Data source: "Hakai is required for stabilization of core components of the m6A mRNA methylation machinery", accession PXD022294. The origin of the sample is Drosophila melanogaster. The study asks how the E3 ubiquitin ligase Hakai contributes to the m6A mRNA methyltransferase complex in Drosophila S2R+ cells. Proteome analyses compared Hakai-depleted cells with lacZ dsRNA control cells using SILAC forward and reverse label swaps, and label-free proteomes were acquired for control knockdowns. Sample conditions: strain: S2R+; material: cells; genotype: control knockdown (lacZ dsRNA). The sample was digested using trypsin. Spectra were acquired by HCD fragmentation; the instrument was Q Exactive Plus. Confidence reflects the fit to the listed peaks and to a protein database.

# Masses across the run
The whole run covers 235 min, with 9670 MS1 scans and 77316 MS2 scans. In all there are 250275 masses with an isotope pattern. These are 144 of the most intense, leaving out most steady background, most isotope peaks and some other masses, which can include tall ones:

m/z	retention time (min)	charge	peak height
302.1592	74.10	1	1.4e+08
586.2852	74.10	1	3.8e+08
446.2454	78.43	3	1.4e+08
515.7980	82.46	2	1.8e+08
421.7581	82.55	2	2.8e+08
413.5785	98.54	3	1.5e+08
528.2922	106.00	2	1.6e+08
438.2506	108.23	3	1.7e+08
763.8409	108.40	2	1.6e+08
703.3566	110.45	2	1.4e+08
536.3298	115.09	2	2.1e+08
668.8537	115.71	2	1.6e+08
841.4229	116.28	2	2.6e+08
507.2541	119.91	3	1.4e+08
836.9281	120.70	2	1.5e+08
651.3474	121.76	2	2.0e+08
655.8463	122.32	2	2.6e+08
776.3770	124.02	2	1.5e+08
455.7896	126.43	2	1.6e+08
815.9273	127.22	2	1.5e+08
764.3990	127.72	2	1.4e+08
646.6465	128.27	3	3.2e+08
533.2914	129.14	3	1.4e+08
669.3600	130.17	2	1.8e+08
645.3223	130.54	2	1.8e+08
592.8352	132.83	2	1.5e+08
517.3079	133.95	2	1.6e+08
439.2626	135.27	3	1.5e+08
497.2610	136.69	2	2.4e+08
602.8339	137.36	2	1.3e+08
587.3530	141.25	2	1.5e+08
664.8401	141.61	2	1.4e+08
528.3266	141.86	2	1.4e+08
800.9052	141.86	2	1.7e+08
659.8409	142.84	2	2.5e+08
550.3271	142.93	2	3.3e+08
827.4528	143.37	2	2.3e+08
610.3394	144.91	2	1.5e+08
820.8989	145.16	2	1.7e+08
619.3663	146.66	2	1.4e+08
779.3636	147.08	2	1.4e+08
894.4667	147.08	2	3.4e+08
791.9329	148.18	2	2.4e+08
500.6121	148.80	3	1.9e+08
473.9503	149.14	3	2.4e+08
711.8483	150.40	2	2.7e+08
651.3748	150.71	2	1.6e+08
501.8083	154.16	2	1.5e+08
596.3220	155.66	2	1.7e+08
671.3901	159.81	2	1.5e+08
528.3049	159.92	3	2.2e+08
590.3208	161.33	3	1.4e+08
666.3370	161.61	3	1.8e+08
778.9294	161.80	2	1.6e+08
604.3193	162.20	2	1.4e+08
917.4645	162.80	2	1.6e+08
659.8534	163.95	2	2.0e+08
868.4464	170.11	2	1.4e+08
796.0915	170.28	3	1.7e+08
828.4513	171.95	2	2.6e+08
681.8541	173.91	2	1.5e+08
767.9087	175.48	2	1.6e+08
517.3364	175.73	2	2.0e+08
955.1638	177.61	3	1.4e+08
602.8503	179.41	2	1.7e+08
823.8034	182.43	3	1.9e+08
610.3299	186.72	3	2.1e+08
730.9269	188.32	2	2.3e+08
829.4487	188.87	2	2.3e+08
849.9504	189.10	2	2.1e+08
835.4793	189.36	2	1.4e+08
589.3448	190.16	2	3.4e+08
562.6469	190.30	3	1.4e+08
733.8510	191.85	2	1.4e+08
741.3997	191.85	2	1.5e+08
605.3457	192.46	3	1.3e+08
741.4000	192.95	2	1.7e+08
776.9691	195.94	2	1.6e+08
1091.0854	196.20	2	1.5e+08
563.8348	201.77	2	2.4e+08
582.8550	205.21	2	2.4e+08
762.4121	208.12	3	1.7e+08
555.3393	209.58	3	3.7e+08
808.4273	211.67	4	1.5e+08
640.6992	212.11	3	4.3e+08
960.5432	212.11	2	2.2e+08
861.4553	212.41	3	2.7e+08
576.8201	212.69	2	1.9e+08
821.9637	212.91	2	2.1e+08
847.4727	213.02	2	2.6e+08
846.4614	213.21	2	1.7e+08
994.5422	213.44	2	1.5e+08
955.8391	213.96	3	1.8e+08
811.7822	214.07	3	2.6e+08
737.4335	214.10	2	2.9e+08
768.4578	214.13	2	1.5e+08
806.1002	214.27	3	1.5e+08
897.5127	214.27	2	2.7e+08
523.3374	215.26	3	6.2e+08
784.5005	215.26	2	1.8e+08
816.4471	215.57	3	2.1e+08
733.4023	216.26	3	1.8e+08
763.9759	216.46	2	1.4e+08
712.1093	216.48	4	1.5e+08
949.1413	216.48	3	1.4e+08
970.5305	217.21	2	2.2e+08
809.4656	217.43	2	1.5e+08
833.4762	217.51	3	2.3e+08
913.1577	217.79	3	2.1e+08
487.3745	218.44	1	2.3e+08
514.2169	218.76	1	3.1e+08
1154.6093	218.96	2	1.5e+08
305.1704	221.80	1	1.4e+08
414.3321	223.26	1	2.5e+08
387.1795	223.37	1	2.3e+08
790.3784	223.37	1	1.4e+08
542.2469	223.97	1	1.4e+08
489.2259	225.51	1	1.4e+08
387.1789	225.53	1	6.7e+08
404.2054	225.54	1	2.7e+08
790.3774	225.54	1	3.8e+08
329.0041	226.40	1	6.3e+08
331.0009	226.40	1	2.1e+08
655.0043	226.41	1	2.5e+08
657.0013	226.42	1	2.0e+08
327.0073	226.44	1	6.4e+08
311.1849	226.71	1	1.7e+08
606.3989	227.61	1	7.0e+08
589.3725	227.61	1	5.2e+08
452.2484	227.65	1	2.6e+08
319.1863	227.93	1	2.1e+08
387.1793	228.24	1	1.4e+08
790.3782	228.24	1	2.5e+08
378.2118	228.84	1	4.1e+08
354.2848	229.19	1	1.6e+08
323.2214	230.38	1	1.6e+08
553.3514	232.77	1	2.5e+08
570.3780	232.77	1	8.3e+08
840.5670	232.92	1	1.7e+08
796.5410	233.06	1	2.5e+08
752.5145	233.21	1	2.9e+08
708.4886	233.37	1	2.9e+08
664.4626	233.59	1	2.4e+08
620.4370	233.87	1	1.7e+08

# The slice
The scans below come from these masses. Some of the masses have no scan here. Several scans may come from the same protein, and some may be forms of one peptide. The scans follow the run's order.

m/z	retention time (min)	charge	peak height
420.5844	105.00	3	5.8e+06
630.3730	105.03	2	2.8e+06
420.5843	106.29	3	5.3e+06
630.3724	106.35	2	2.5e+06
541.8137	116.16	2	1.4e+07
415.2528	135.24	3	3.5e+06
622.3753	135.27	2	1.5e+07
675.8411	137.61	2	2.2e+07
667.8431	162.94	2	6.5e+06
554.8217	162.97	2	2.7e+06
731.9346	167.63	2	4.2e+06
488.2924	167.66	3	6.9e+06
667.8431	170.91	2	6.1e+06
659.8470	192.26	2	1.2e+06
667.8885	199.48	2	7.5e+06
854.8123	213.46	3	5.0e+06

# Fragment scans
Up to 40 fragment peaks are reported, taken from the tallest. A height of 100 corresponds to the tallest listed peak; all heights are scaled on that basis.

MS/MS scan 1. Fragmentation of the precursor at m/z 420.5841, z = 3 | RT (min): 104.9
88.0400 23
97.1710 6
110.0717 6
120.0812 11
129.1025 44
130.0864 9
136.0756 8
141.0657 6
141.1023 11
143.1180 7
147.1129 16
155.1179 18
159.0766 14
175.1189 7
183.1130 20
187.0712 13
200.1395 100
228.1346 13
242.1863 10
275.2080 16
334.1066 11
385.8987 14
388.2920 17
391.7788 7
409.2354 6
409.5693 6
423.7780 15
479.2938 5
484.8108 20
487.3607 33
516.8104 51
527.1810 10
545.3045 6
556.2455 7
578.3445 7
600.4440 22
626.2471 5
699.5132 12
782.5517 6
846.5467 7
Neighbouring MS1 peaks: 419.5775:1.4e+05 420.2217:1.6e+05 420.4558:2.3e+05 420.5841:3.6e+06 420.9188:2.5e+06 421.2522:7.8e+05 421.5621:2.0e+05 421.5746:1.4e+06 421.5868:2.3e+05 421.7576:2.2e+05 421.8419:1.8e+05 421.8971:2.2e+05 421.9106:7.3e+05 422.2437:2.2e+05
Top candidate: NIGEM[+15.9949]VLVLKK
Estimated probability: 99%
Other contenders: none found
Source protein: Coatomer subunit beta (betaCOP, P45437)
Ion assignments: y1-H2O (129.1025); y1-NH3 (130.0864); y1 (147.1129); internal GE-CO (159.0766); internal GE (187.0712); a2 (200.1395); b2 (228.1346); internal LK (242.1863); y2 (275.2080); internal GEM[+15.9949] (334.1066); y3 (388.2920); y7-CH4SO++ (391.7788); y7++ (423.7780); y8-H2O++ (479.2938); y9-CH4SO++ (484.8108); y4 (487.3607); y9++ (516.8104); y5 (600.4440); y6 (699.5132); y7-CH4SO (782.5517); y7 (846.5467)

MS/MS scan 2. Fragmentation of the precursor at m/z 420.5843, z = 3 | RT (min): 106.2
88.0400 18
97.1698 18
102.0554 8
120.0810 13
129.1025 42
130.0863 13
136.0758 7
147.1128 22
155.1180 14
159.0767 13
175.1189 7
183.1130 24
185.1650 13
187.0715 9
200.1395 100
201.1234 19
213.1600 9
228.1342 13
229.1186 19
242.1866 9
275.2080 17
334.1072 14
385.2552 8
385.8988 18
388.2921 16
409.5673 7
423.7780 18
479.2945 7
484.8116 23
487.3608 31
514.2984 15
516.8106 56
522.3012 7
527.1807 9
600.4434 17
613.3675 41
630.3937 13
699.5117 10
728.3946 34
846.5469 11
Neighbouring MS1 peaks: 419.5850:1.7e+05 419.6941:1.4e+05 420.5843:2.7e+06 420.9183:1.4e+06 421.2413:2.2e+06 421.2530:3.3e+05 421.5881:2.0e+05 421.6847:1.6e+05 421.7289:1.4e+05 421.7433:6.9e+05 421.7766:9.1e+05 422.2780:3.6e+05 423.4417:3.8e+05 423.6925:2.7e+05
Same precursor as scan 1. Recurring here: that scan's y2, y3, y4, y5, y6, y7, y7++ and y9++.
Top candidate: NIGEM[+15.9949]VLVLKK
Estimated probability: 99%
Other contenders: none found
Source protein: Coatomer subunit beta (betaCOP, P45437)
Ion assignments: Imm-E (102.0554); y1-H2O (129.1025); y1-NH3 (130.0863); y1 (147.1128); internal GE-CO (159.0767); internal VL-CO (185.1650); internal GE (187.0715); a2 (200.1395); internal VL (213.1600); b2 (228.1342); internal LK (242.1866); y2 (275.2080); internal GEM[+15.9949] (334.1072); y3 (388.2921); y7++ (423.7780); y8-H2O++ (479.2945); y9-CH4SO++ (484.8116); y4 (487.3608); y9++ (516.8106); y5 (600.4434); y6 (699.5117); y7 (846.5469)
Likely co-fragmented peptide: IDVEIPR (2+), giving y1 (175.1189); b2 (229.1186); y3 (385.2552); y4 (514.2984); y5 (613.3675); y6 (728.3946)

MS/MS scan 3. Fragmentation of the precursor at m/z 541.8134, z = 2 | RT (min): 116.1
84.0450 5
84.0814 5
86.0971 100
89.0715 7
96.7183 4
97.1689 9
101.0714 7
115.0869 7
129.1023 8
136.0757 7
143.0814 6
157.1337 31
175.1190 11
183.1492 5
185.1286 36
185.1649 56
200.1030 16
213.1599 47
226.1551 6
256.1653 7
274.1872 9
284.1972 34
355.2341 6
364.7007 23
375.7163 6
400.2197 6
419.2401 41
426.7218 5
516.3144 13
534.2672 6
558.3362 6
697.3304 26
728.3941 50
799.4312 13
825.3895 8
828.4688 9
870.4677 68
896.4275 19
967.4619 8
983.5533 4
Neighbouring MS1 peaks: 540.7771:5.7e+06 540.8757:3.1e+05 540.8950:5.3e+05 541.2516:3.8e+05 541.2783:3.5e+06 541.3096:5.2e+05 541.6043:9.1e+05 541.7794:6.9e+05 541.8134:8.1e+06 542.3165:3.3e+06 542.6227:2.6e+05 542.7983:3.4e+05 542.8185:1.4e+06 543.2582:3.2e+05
Top candidate: VLAAPDIEVR
Estimated probability: 99%
Other contenders: none found
Source protein: Coatomer subunit beta (betaCOP, P45437)
Ion assignments: Imm-E-H2O (84.0450); Imm-L/I (86.0971); internal AA-CO (115.0869); internal AA (143.0814); y1 (175.1190); a2 (185.1649); b2 (213.1599); y2 (274.1872); b3 (284.1972); b4 (355.2341); y6++ (364.7007); y7++ (400.2197); y4 (516.3144); y6 (728.3941); y7 (799.4312); y8 (870.4677); y9 (983.5533)
Likely co-fragmented peptide: LAAQYDPFR (2+), giving b2 (185.1286); b3 (256.1653); y3 (419.2401); y4 (534.2672); y5 (697.3304); y6 (825.3895); y7 (896.4275); y8 (967.4619)

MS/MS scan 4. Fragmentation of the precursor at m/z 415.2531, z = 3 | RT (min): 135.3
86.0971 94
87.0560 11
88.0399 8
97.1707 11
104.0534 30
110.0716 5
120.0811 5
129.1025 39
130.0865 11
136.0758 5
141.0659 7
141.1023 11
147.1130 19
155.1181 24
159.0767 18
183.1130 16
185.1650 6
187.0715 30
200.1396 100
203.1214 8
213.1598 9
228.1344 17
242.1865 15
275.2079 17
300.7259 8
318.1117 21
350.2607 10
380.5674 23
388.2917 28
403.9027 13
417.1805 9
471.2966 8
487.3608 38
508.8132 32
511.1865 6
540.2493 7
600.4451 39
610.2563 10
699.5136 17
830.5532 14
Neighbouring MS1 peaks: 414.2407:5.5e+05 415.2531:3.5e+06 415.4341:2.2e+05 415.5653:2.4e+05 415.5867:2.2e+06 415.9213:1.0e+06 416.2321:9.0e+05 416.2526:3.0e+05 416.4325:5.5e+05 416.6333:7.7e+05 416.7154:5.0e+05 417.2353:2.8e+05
Compared with scan 1, the neutral mass is about 15.99 Da lighter. The peaks in common include that scan's b2, y1, y2, y3, y4, y5 and y6. Moved by the same mass, divided by the ion's charge: that scan's y7 to 830.5532, y9++ to 508.8132.
Top candidate: NIGEMVLVLKK
Estimated probability: 99%
Other contenders: none found
Source protein: Coatomer subunit beta (betaCOP, P45437)
Ion assignments: Imm-L/I (86.0971); a1 (87.0560); Imm-M (104.0534); y1-H2O (129.1025); y1-NH3 (130.0865); y1 (147.1130); internal GE-CO (159.0767); internal VL-CO (185.1650); internal GE (187.0715); a2 (200.1396); internal VL (213.1598); b2 (228.1344); internal LK (242.1865); y2 (275.2079); y5++ (300.7259); internal GEM (318.1117); y6++ (350.2607); y3 (388.2917); internal GEMV (417.1805); y8-H2O++ (471.2966); y4 (487.3608); y9++ (508.8132); y5 (600.4451); y6 (699.5136); y7 (830.5532)

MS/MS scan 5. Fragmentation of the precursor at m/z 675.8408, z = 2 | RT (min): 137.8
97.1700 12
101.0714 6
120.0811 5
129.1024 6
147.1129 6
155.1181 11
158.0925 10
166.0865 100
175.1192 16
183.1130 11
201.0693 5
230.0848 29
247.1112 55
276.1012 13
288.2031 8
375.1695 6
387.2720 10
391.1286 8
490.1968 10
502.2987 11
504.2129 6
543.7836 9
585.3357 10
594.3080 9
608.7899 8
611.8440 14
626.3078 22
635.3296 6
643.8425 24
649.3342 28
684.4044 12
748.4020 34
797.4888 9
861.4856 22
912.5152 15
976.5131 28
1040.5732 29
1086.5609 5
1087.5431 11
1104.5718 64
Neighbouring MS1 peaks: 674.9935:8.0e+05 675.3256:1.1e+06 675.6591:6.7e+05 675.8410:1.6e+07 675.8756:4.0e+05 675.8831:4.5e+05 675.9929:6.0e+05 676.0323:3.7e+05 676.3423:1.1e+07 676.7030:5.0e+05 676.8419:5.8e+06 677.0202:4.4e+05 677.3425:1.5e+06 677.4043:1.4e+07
Top candidate: VM[+15.9949]QDLVM[+15.9949]DVLR
Estimated probability: 99%
Other contenders: none found
Source protein: Coatomer subunit beta (betaCOP, P45437)
Ion assignments: Imm-Q (101.0714); y1-NH3 (158.0925); y1 (175.1192); b2-CH4SO (183.1130); b2 (247.1112); internal M[+15.9949]Q (276.1012); y2 (288.2031); b3 (375.1695); y3 (387.2720); internal M[+15.9949]QD (391.1286); b4 (490.1968); y4 (502.2987); internal M[+15.9949]QDL (504.2129); y9-H2O++ (543.7836); y5-CH4SO (585.3357); y10-CH4SO++ (594.3080); y10++ (626.3078); parent-CH4SO++ (643.8425); y5 (649.3342); y6-CH4SO (684.4044); y6 (748.4020); y7-CH4SO (797.4888); y7 (861.4856); y8-CH4SO (912.5152); y8 (976.5131); y9-CH4SO (1040.5732); y9-H2O (1086.5609); y9-NH3 (1087.5431); y9 (1104.5718)

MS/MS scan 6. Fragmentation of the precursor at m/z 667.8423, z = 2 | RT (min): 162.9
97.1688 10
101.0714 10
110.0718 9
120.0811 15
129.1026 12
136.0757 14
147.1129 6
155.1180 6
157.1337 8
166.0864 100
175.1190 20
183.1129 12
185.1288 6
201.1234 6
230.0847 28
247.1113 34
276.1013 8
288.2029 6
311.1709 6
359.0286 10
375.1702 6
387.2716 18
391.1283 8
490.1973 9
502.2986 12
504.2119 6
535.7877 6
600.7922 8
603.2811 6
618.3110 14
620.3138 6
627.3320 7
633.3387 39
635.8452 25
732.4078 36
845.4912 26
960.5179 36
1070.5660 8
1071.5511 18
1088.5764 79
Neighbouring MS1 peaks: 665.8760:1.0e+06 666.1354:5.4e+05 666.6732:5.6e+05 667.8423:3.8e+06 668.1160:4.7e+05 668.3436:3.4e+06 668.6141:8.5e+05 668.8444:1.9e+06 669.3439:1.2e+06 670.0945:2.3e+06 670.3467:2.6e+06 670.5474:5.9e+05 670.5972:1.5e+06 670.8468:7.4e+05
Relative to scan 5, this peptide measures about 16.00 Da lighter. The peaks in common include that scan's b2, b3, b4, y1, y2, y3 and y4. Moved by the same mass: that scan's y5 to 633.3387, y6 to 732.4078, y7 to 845.4912, y8 to 960.5179, y9 to 1088.5764.
Top candidate: VM[+15.9949]QDLVMDVLR
Estimated probability: 99%
Other contenders: none found
Source protein: Coatomer subunit beta (betaCOP, P45437)
Ion assignments: Imm-Q (101.0714); y1 (175.1190); b2-CH4SO (183.1129); b2 (247.1113); internal M[+15.9949]Q (276.1013); y2 (288.2029); b3-CH4SO (311.1709); b3 (375.1702); y3 (387.2716); internal M[+15.9949]QD (391.1283); b4 (490.1973); y4 (502.2986); internal M[+15.9949]QDL (504.2119); y9-H2O++ (535.7877); b5 (603.2811); y10++ (618.3110); y5 (633.3387); parent-CH4SO++ (635.8452); y6 (732.4078); y7 (845.4912); y8 (960.5179); y9-H2O (1070.5660); y9-NH3 (1071.5511); y9 (1088.5764)

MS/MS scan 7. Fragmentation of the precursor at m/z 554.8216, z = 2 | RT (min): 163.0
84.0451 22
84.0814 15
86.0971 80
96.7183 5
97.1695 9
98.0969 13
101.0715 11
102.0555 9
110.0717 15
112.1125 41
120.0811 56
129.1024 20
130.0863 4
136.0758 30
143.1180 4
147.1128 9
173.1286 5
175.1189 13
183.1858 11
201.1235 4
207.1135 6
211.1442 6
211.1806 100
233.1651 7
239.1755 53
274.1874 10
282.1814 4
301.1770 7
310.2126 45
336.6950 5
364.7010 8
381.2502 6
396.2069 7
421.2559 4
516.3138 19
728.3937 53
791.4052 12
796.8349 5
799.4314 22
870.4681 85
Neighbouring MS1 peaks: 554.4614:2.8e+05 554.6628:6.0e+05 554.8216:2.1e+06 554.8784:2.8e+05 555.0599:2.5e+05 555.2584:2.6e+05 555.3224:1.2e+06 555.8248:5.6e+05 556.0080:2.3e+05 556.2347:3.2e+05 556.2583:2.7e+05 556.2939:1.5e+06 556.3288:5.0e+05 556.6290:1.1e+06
Compared with scan 3, this peptide measures about 26.02 Da heavier. Recurring here: that scan's y1, y2, y4, y6, y6++, y7 and y8. Moved by the same mass: that scan's b2 to 239.1755, b3 to 310.2126, b4 to 381.2502.
Top candidate: [+26.0157]-VLAAPDIEVR
Estimated probability: 85%
Other contenders: none found
Source protein: Coatomer subunit beta (betaCOP, P45437)
Ion assignments: Imm-E-H2O (84.0451); Imm-L/I (86.0971); a1 (98.0969); Imm-E (102.0555); y1 (175.1189); a2 (211.1806); b2 (239.1755); y2 (274.1874); b3 (310.2126); y6++ (364.7010); b4 (381.2502); y4 (516.3138); y6 (728.3937); y7 (799.4314); y8 (870.4681)

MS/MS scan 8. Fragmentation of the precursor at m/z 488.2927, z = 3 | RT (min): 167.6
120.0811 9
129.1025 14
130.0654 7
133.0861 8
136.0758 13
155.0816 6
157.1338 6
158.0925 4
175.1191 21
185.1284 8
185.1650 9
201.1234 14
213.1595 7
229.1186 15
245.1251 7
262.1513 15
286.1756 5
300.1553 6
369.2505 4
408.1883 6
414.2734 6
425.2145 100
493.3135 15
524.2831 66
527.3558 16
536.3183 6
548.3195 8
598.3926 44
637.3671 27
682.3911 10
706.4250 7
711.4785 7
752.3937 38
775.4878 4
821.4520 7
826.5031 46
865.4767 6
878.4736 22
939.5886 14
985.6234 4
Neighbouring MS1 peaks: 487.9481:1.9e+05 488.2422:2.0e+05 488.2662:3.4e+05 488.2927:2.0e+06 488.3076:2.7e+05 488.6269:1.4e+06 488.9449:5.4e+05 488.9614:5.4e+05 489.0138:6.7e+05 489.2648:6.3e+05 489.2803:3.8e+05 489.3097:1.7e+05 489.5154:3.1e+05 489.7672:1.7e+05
Top candidate: KTLALALDLVYSR
Estimated probability: 99%
Other contenders: none found
Source protein: Coatomer subunit beta (betaCOP, P45437)
Ion assignments: Imm-Y (136.0758); internal LA-CO (157.1338); y1-NH3 (158.0925); y1 (175.1191); internal LA (185.1284); internal LV-CO (185.1650); internal LD-CO (201.1234); internal LV (213.1595); internal LD (229.1186); y2-NH3 (245.1251); y2 (262.1513); internal TLA (286.1756); internal ALD (300.1553); internal LALA (369.2505); y3-NH3 (408.1883); b4 (414.2734); y3 (425.2145); y4 (524.2831); b5 (527.3558); b6 (598.3926); y5 (637.3671); b7 (711.4785); y6 (752.3937); b8 (826.5031); y7 (865.4767); b9 (939.5886)

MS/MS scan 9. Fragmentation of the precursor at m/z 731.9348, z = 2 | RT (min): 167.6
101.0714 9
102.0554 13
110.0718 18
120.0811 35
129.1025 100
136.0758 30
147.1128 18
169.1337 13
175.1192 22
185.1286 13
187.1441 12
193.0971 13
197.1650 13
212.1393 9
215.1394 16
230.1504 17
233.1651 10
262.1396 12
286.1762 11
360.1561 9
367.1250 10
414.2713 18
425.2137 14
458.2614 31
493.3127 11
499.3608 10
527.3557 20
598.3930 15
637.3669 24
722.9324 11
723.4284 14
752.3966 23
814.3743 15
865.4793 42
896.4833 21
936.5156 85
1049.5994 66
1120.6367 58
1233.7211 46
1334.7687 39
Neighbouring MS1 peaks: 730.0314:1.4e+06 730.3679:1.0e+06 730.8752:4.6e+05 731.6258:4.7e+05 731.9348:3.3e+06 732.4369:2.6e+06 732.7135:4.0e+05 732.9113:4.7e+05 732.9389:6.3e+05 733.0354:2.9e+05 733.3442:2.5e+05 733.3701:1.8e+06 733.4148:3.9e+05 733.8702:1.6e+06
The same neutral mass as scan 8, at another charge and at about the same time. Shared peaks include that scan's b4, b5, b6, y1, y3, y5, y6 and y7.
Top candidate: KTLALALDLVYSR
Estimated probability: 99%
Other contenders: none found
Source protein: Coatomer subunit beta (betaCOP, P45437)
Ion assignments: Imm-Y (136.0758); y1 (175.1192); internal LA (185.1286); internal TL-CO (187.1441); b2-H2O (212.1393); internal TL (215.1394); b2 (230.1504); internal TLA (286.1762); b4 (414.2713); y3 (425.2137); a5 (499.3608); b5 (527.3557); b6 (598.3930); y5 (637.3669); parent-H2O++ (722.9324); parent-NH3++ (723.4284); y6 (752.3966); y7 (865.4793); y8 (936.5156); y9 (1049.5994); y10 (1120.6367); y11 (1233.7211); y12 (1334.7687)

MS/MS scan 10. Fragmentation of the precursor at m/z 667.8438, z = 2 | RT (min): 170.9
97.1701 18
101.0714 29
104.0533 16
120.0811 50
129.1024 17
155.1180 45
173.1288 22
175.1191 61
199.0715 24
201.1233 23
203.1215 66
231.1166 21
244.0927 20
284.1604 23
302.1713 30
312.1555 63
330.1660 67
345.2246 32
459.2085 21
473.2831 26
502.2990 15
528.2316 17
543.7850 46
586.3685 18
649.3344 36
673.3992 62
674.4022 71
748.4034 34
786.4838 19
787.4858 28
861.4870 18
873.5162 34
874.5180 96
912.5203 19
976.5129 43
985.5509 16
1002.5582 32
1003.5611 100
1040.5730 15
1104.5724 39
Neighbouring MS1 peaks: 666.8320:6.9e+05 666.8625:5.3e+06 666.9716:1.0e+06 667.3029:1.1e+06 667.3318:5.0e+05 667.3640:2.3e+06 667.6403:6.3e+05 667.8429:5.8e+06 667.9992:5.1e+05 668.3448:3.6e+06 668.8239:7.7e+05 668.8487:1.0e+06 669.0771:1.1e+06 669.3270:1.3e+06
Relative to scan 5, this peptide measures about 15.99 Da lighter. Shared peaks include scan 5's y1, y4, y5, y6, y7, y8 and y9. Shifted by that mass: that scan's b2 to 231.1166.
Top candidate: VMQDLVM[+15.9949]DVLR
Estimated probability: 99%
Other contenders: none found
Source protein: Coatomer subunit beta (betaCOP, P45437)
Ion assignments: Imm-Q (101.0714); Imm-M (104.0533); y1 (175.1191); a2 (203.1215); b2 (231.1166); y4 (502.2990); y9-H2O++ (543.7850); y5 (649.3344); y6 (748.4034); y7 (861.4870); y8-CH4SO (912.5203); y8 (976.5129); y9-CH4SO (1040.5730); y9 (1104.5724)

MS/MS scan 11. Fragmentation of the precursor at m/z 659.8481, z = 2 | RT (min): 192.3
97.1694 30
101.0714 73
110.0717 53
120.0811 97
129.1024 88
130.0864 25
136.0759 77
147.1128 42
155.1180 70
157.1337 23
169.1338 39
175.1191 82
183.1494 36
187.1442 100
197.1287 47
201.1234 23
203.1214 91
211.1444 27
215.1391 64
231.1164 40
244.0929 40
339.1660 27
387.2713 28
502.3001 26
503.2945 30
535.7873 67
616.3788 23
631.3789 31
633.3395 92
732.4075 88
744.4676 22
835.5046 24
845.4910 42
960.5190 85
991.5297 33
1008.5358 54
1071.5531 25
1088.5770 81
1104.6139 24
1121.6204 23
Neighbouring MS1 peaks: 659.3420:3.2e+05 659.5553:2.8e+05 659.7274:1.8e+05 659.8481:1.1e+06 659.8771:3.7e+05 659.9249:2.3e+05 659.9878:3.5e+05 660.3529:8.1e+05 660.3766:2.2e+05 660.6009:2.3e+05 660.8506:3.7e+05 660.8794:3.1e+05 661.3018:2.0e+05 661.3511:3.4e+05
Compared with scan 6, the neutral mass is about 15.99 Da lighter. Recurring here: that scan's y1, y3, y4, y5, y6, y7, y8 and y9. Shifted by that mass: that scan's b2 to 231.1164.
Top candidate: VMQDLVMDVLR
Estimated probability: 99%
Other contenders: none found
Source protein: Coatomer subunit beta (betaCOP, P45437)
Ion assignments: Imm-Q (101.0714); y1 (175.1191); a2 (203.1214); b2 (231.1164); y3 (387.2713); y4 (502.3001); y9-H2O++ (535.7873); y5 (633.3395); y6 (732.4075); y7 (845.4910); y8 (960.5190); y9-NH3 (1071.5531); y9 (1088.5770)

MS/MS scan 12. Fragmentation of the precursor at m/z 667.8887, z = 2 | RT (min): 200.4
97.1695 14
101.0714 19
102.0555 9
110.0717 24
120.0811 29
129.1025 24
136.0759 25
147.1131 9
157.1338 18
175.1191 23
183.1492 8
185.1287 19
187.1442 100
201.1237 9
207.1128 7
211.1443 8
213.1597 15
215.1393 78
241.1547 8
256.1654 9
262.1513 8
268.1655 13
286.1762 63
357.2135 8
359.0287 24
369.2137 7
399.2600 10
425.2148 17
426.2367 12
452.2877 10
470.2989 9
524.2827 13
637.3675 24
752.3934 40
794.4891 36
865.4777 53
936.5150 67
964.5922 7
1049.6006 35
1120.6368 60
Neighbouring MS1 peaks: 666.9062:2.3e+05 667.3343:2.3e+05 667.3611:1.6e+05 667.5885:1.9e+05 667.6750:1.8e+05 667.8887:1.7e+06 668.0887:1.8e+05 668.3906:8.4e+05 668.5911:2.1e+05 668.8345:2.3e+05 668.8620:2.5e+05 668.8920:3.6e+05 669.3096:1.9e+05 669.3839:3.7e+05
Compared with scan 9, the neutral mass is about 128.09 Da lighter. Recurring here: scan 9's y1, y3, y5, y6, y7, y8, y9 and y10. Shifted by that mass: that scan's b4 to 286.1762 (b3 here), b5 to 399.2600 (b4 here), b6 to 470.2989 (b5 here).
Top candidate: TLALALDLVYSR
Estimated probability: 99%
Other contenders: none found
Source protein: Coatomer subunit beta (betaCOP, P45437)
Ion assignments: Imm-Y (136.0759); internal LA-CO (157.1338); y1 (175.1191); internal LA (185.1287); a2 (187.1442); internal LV (213.1597); b2 (215.1393); internal ALA (256.1654); y2 (262.1513); b3-H2O (268.1655); b3 (286.1762); b4 (399.2600); y3 (425.2148); b5-H2O (452.2877); b5 (470.2989); y4 (524.2827); y5 (637.3675); y6 (752.3934); y7 (865.4777); y8 (936.5150); y9 (1049.6006); y10 (1120.6368)

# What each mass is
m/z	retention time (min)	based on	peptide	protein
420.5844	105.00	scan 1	NIGEM[+15.9949]VLVLKK	betaCOP
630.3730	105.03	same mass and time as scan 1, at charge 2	NIGEM[+15.9949]VLVLKK	betaCOP
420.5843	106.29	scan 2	NIGEM[+15.9949]VLVLKK	betaCOP
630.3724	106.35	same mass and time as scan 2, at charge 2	NIGEM[+15.9949]VLVLKK	betaCOP
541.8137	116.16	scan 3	VLAAPDIEVR	betaCOP
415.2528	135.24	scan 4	NIGEMVLVLKK	betaCOP
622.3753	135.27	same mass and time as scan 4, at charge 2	NIGEMVLVLKK	betaCOP
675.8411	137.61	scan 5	VM[+15.9949]QDLVM[+15.9949]DVLR	betaCOP
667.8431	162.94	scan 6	VM[+15.9949]QDLVMDVLR	betaCOP
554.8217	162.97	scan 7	[+26.0157]-VLAAPDIEVR	betaCOP
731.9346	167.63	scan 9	KTLALALDLVYSR	betaCOP
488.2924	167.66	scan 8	KTLALALDLVYSR	betaCOP
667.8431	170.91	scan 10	VMQDLVM[+15.9949]DVLR	betaCOP
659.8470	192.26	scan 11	VMQDLVMDVLR	betaCOP
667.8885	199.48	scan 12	TLALALDLVYSR	betaCOP
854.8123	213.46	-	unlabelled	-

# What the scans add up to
- Scans 1, 2, 3, 4, 5, 6, 7, 8, 9, 10, 11 and 12: 5 peptides of Coatomer subunit beta (betaCOP, P45437). These scans cover residues 315-335 and 337-360 of its 964 residues.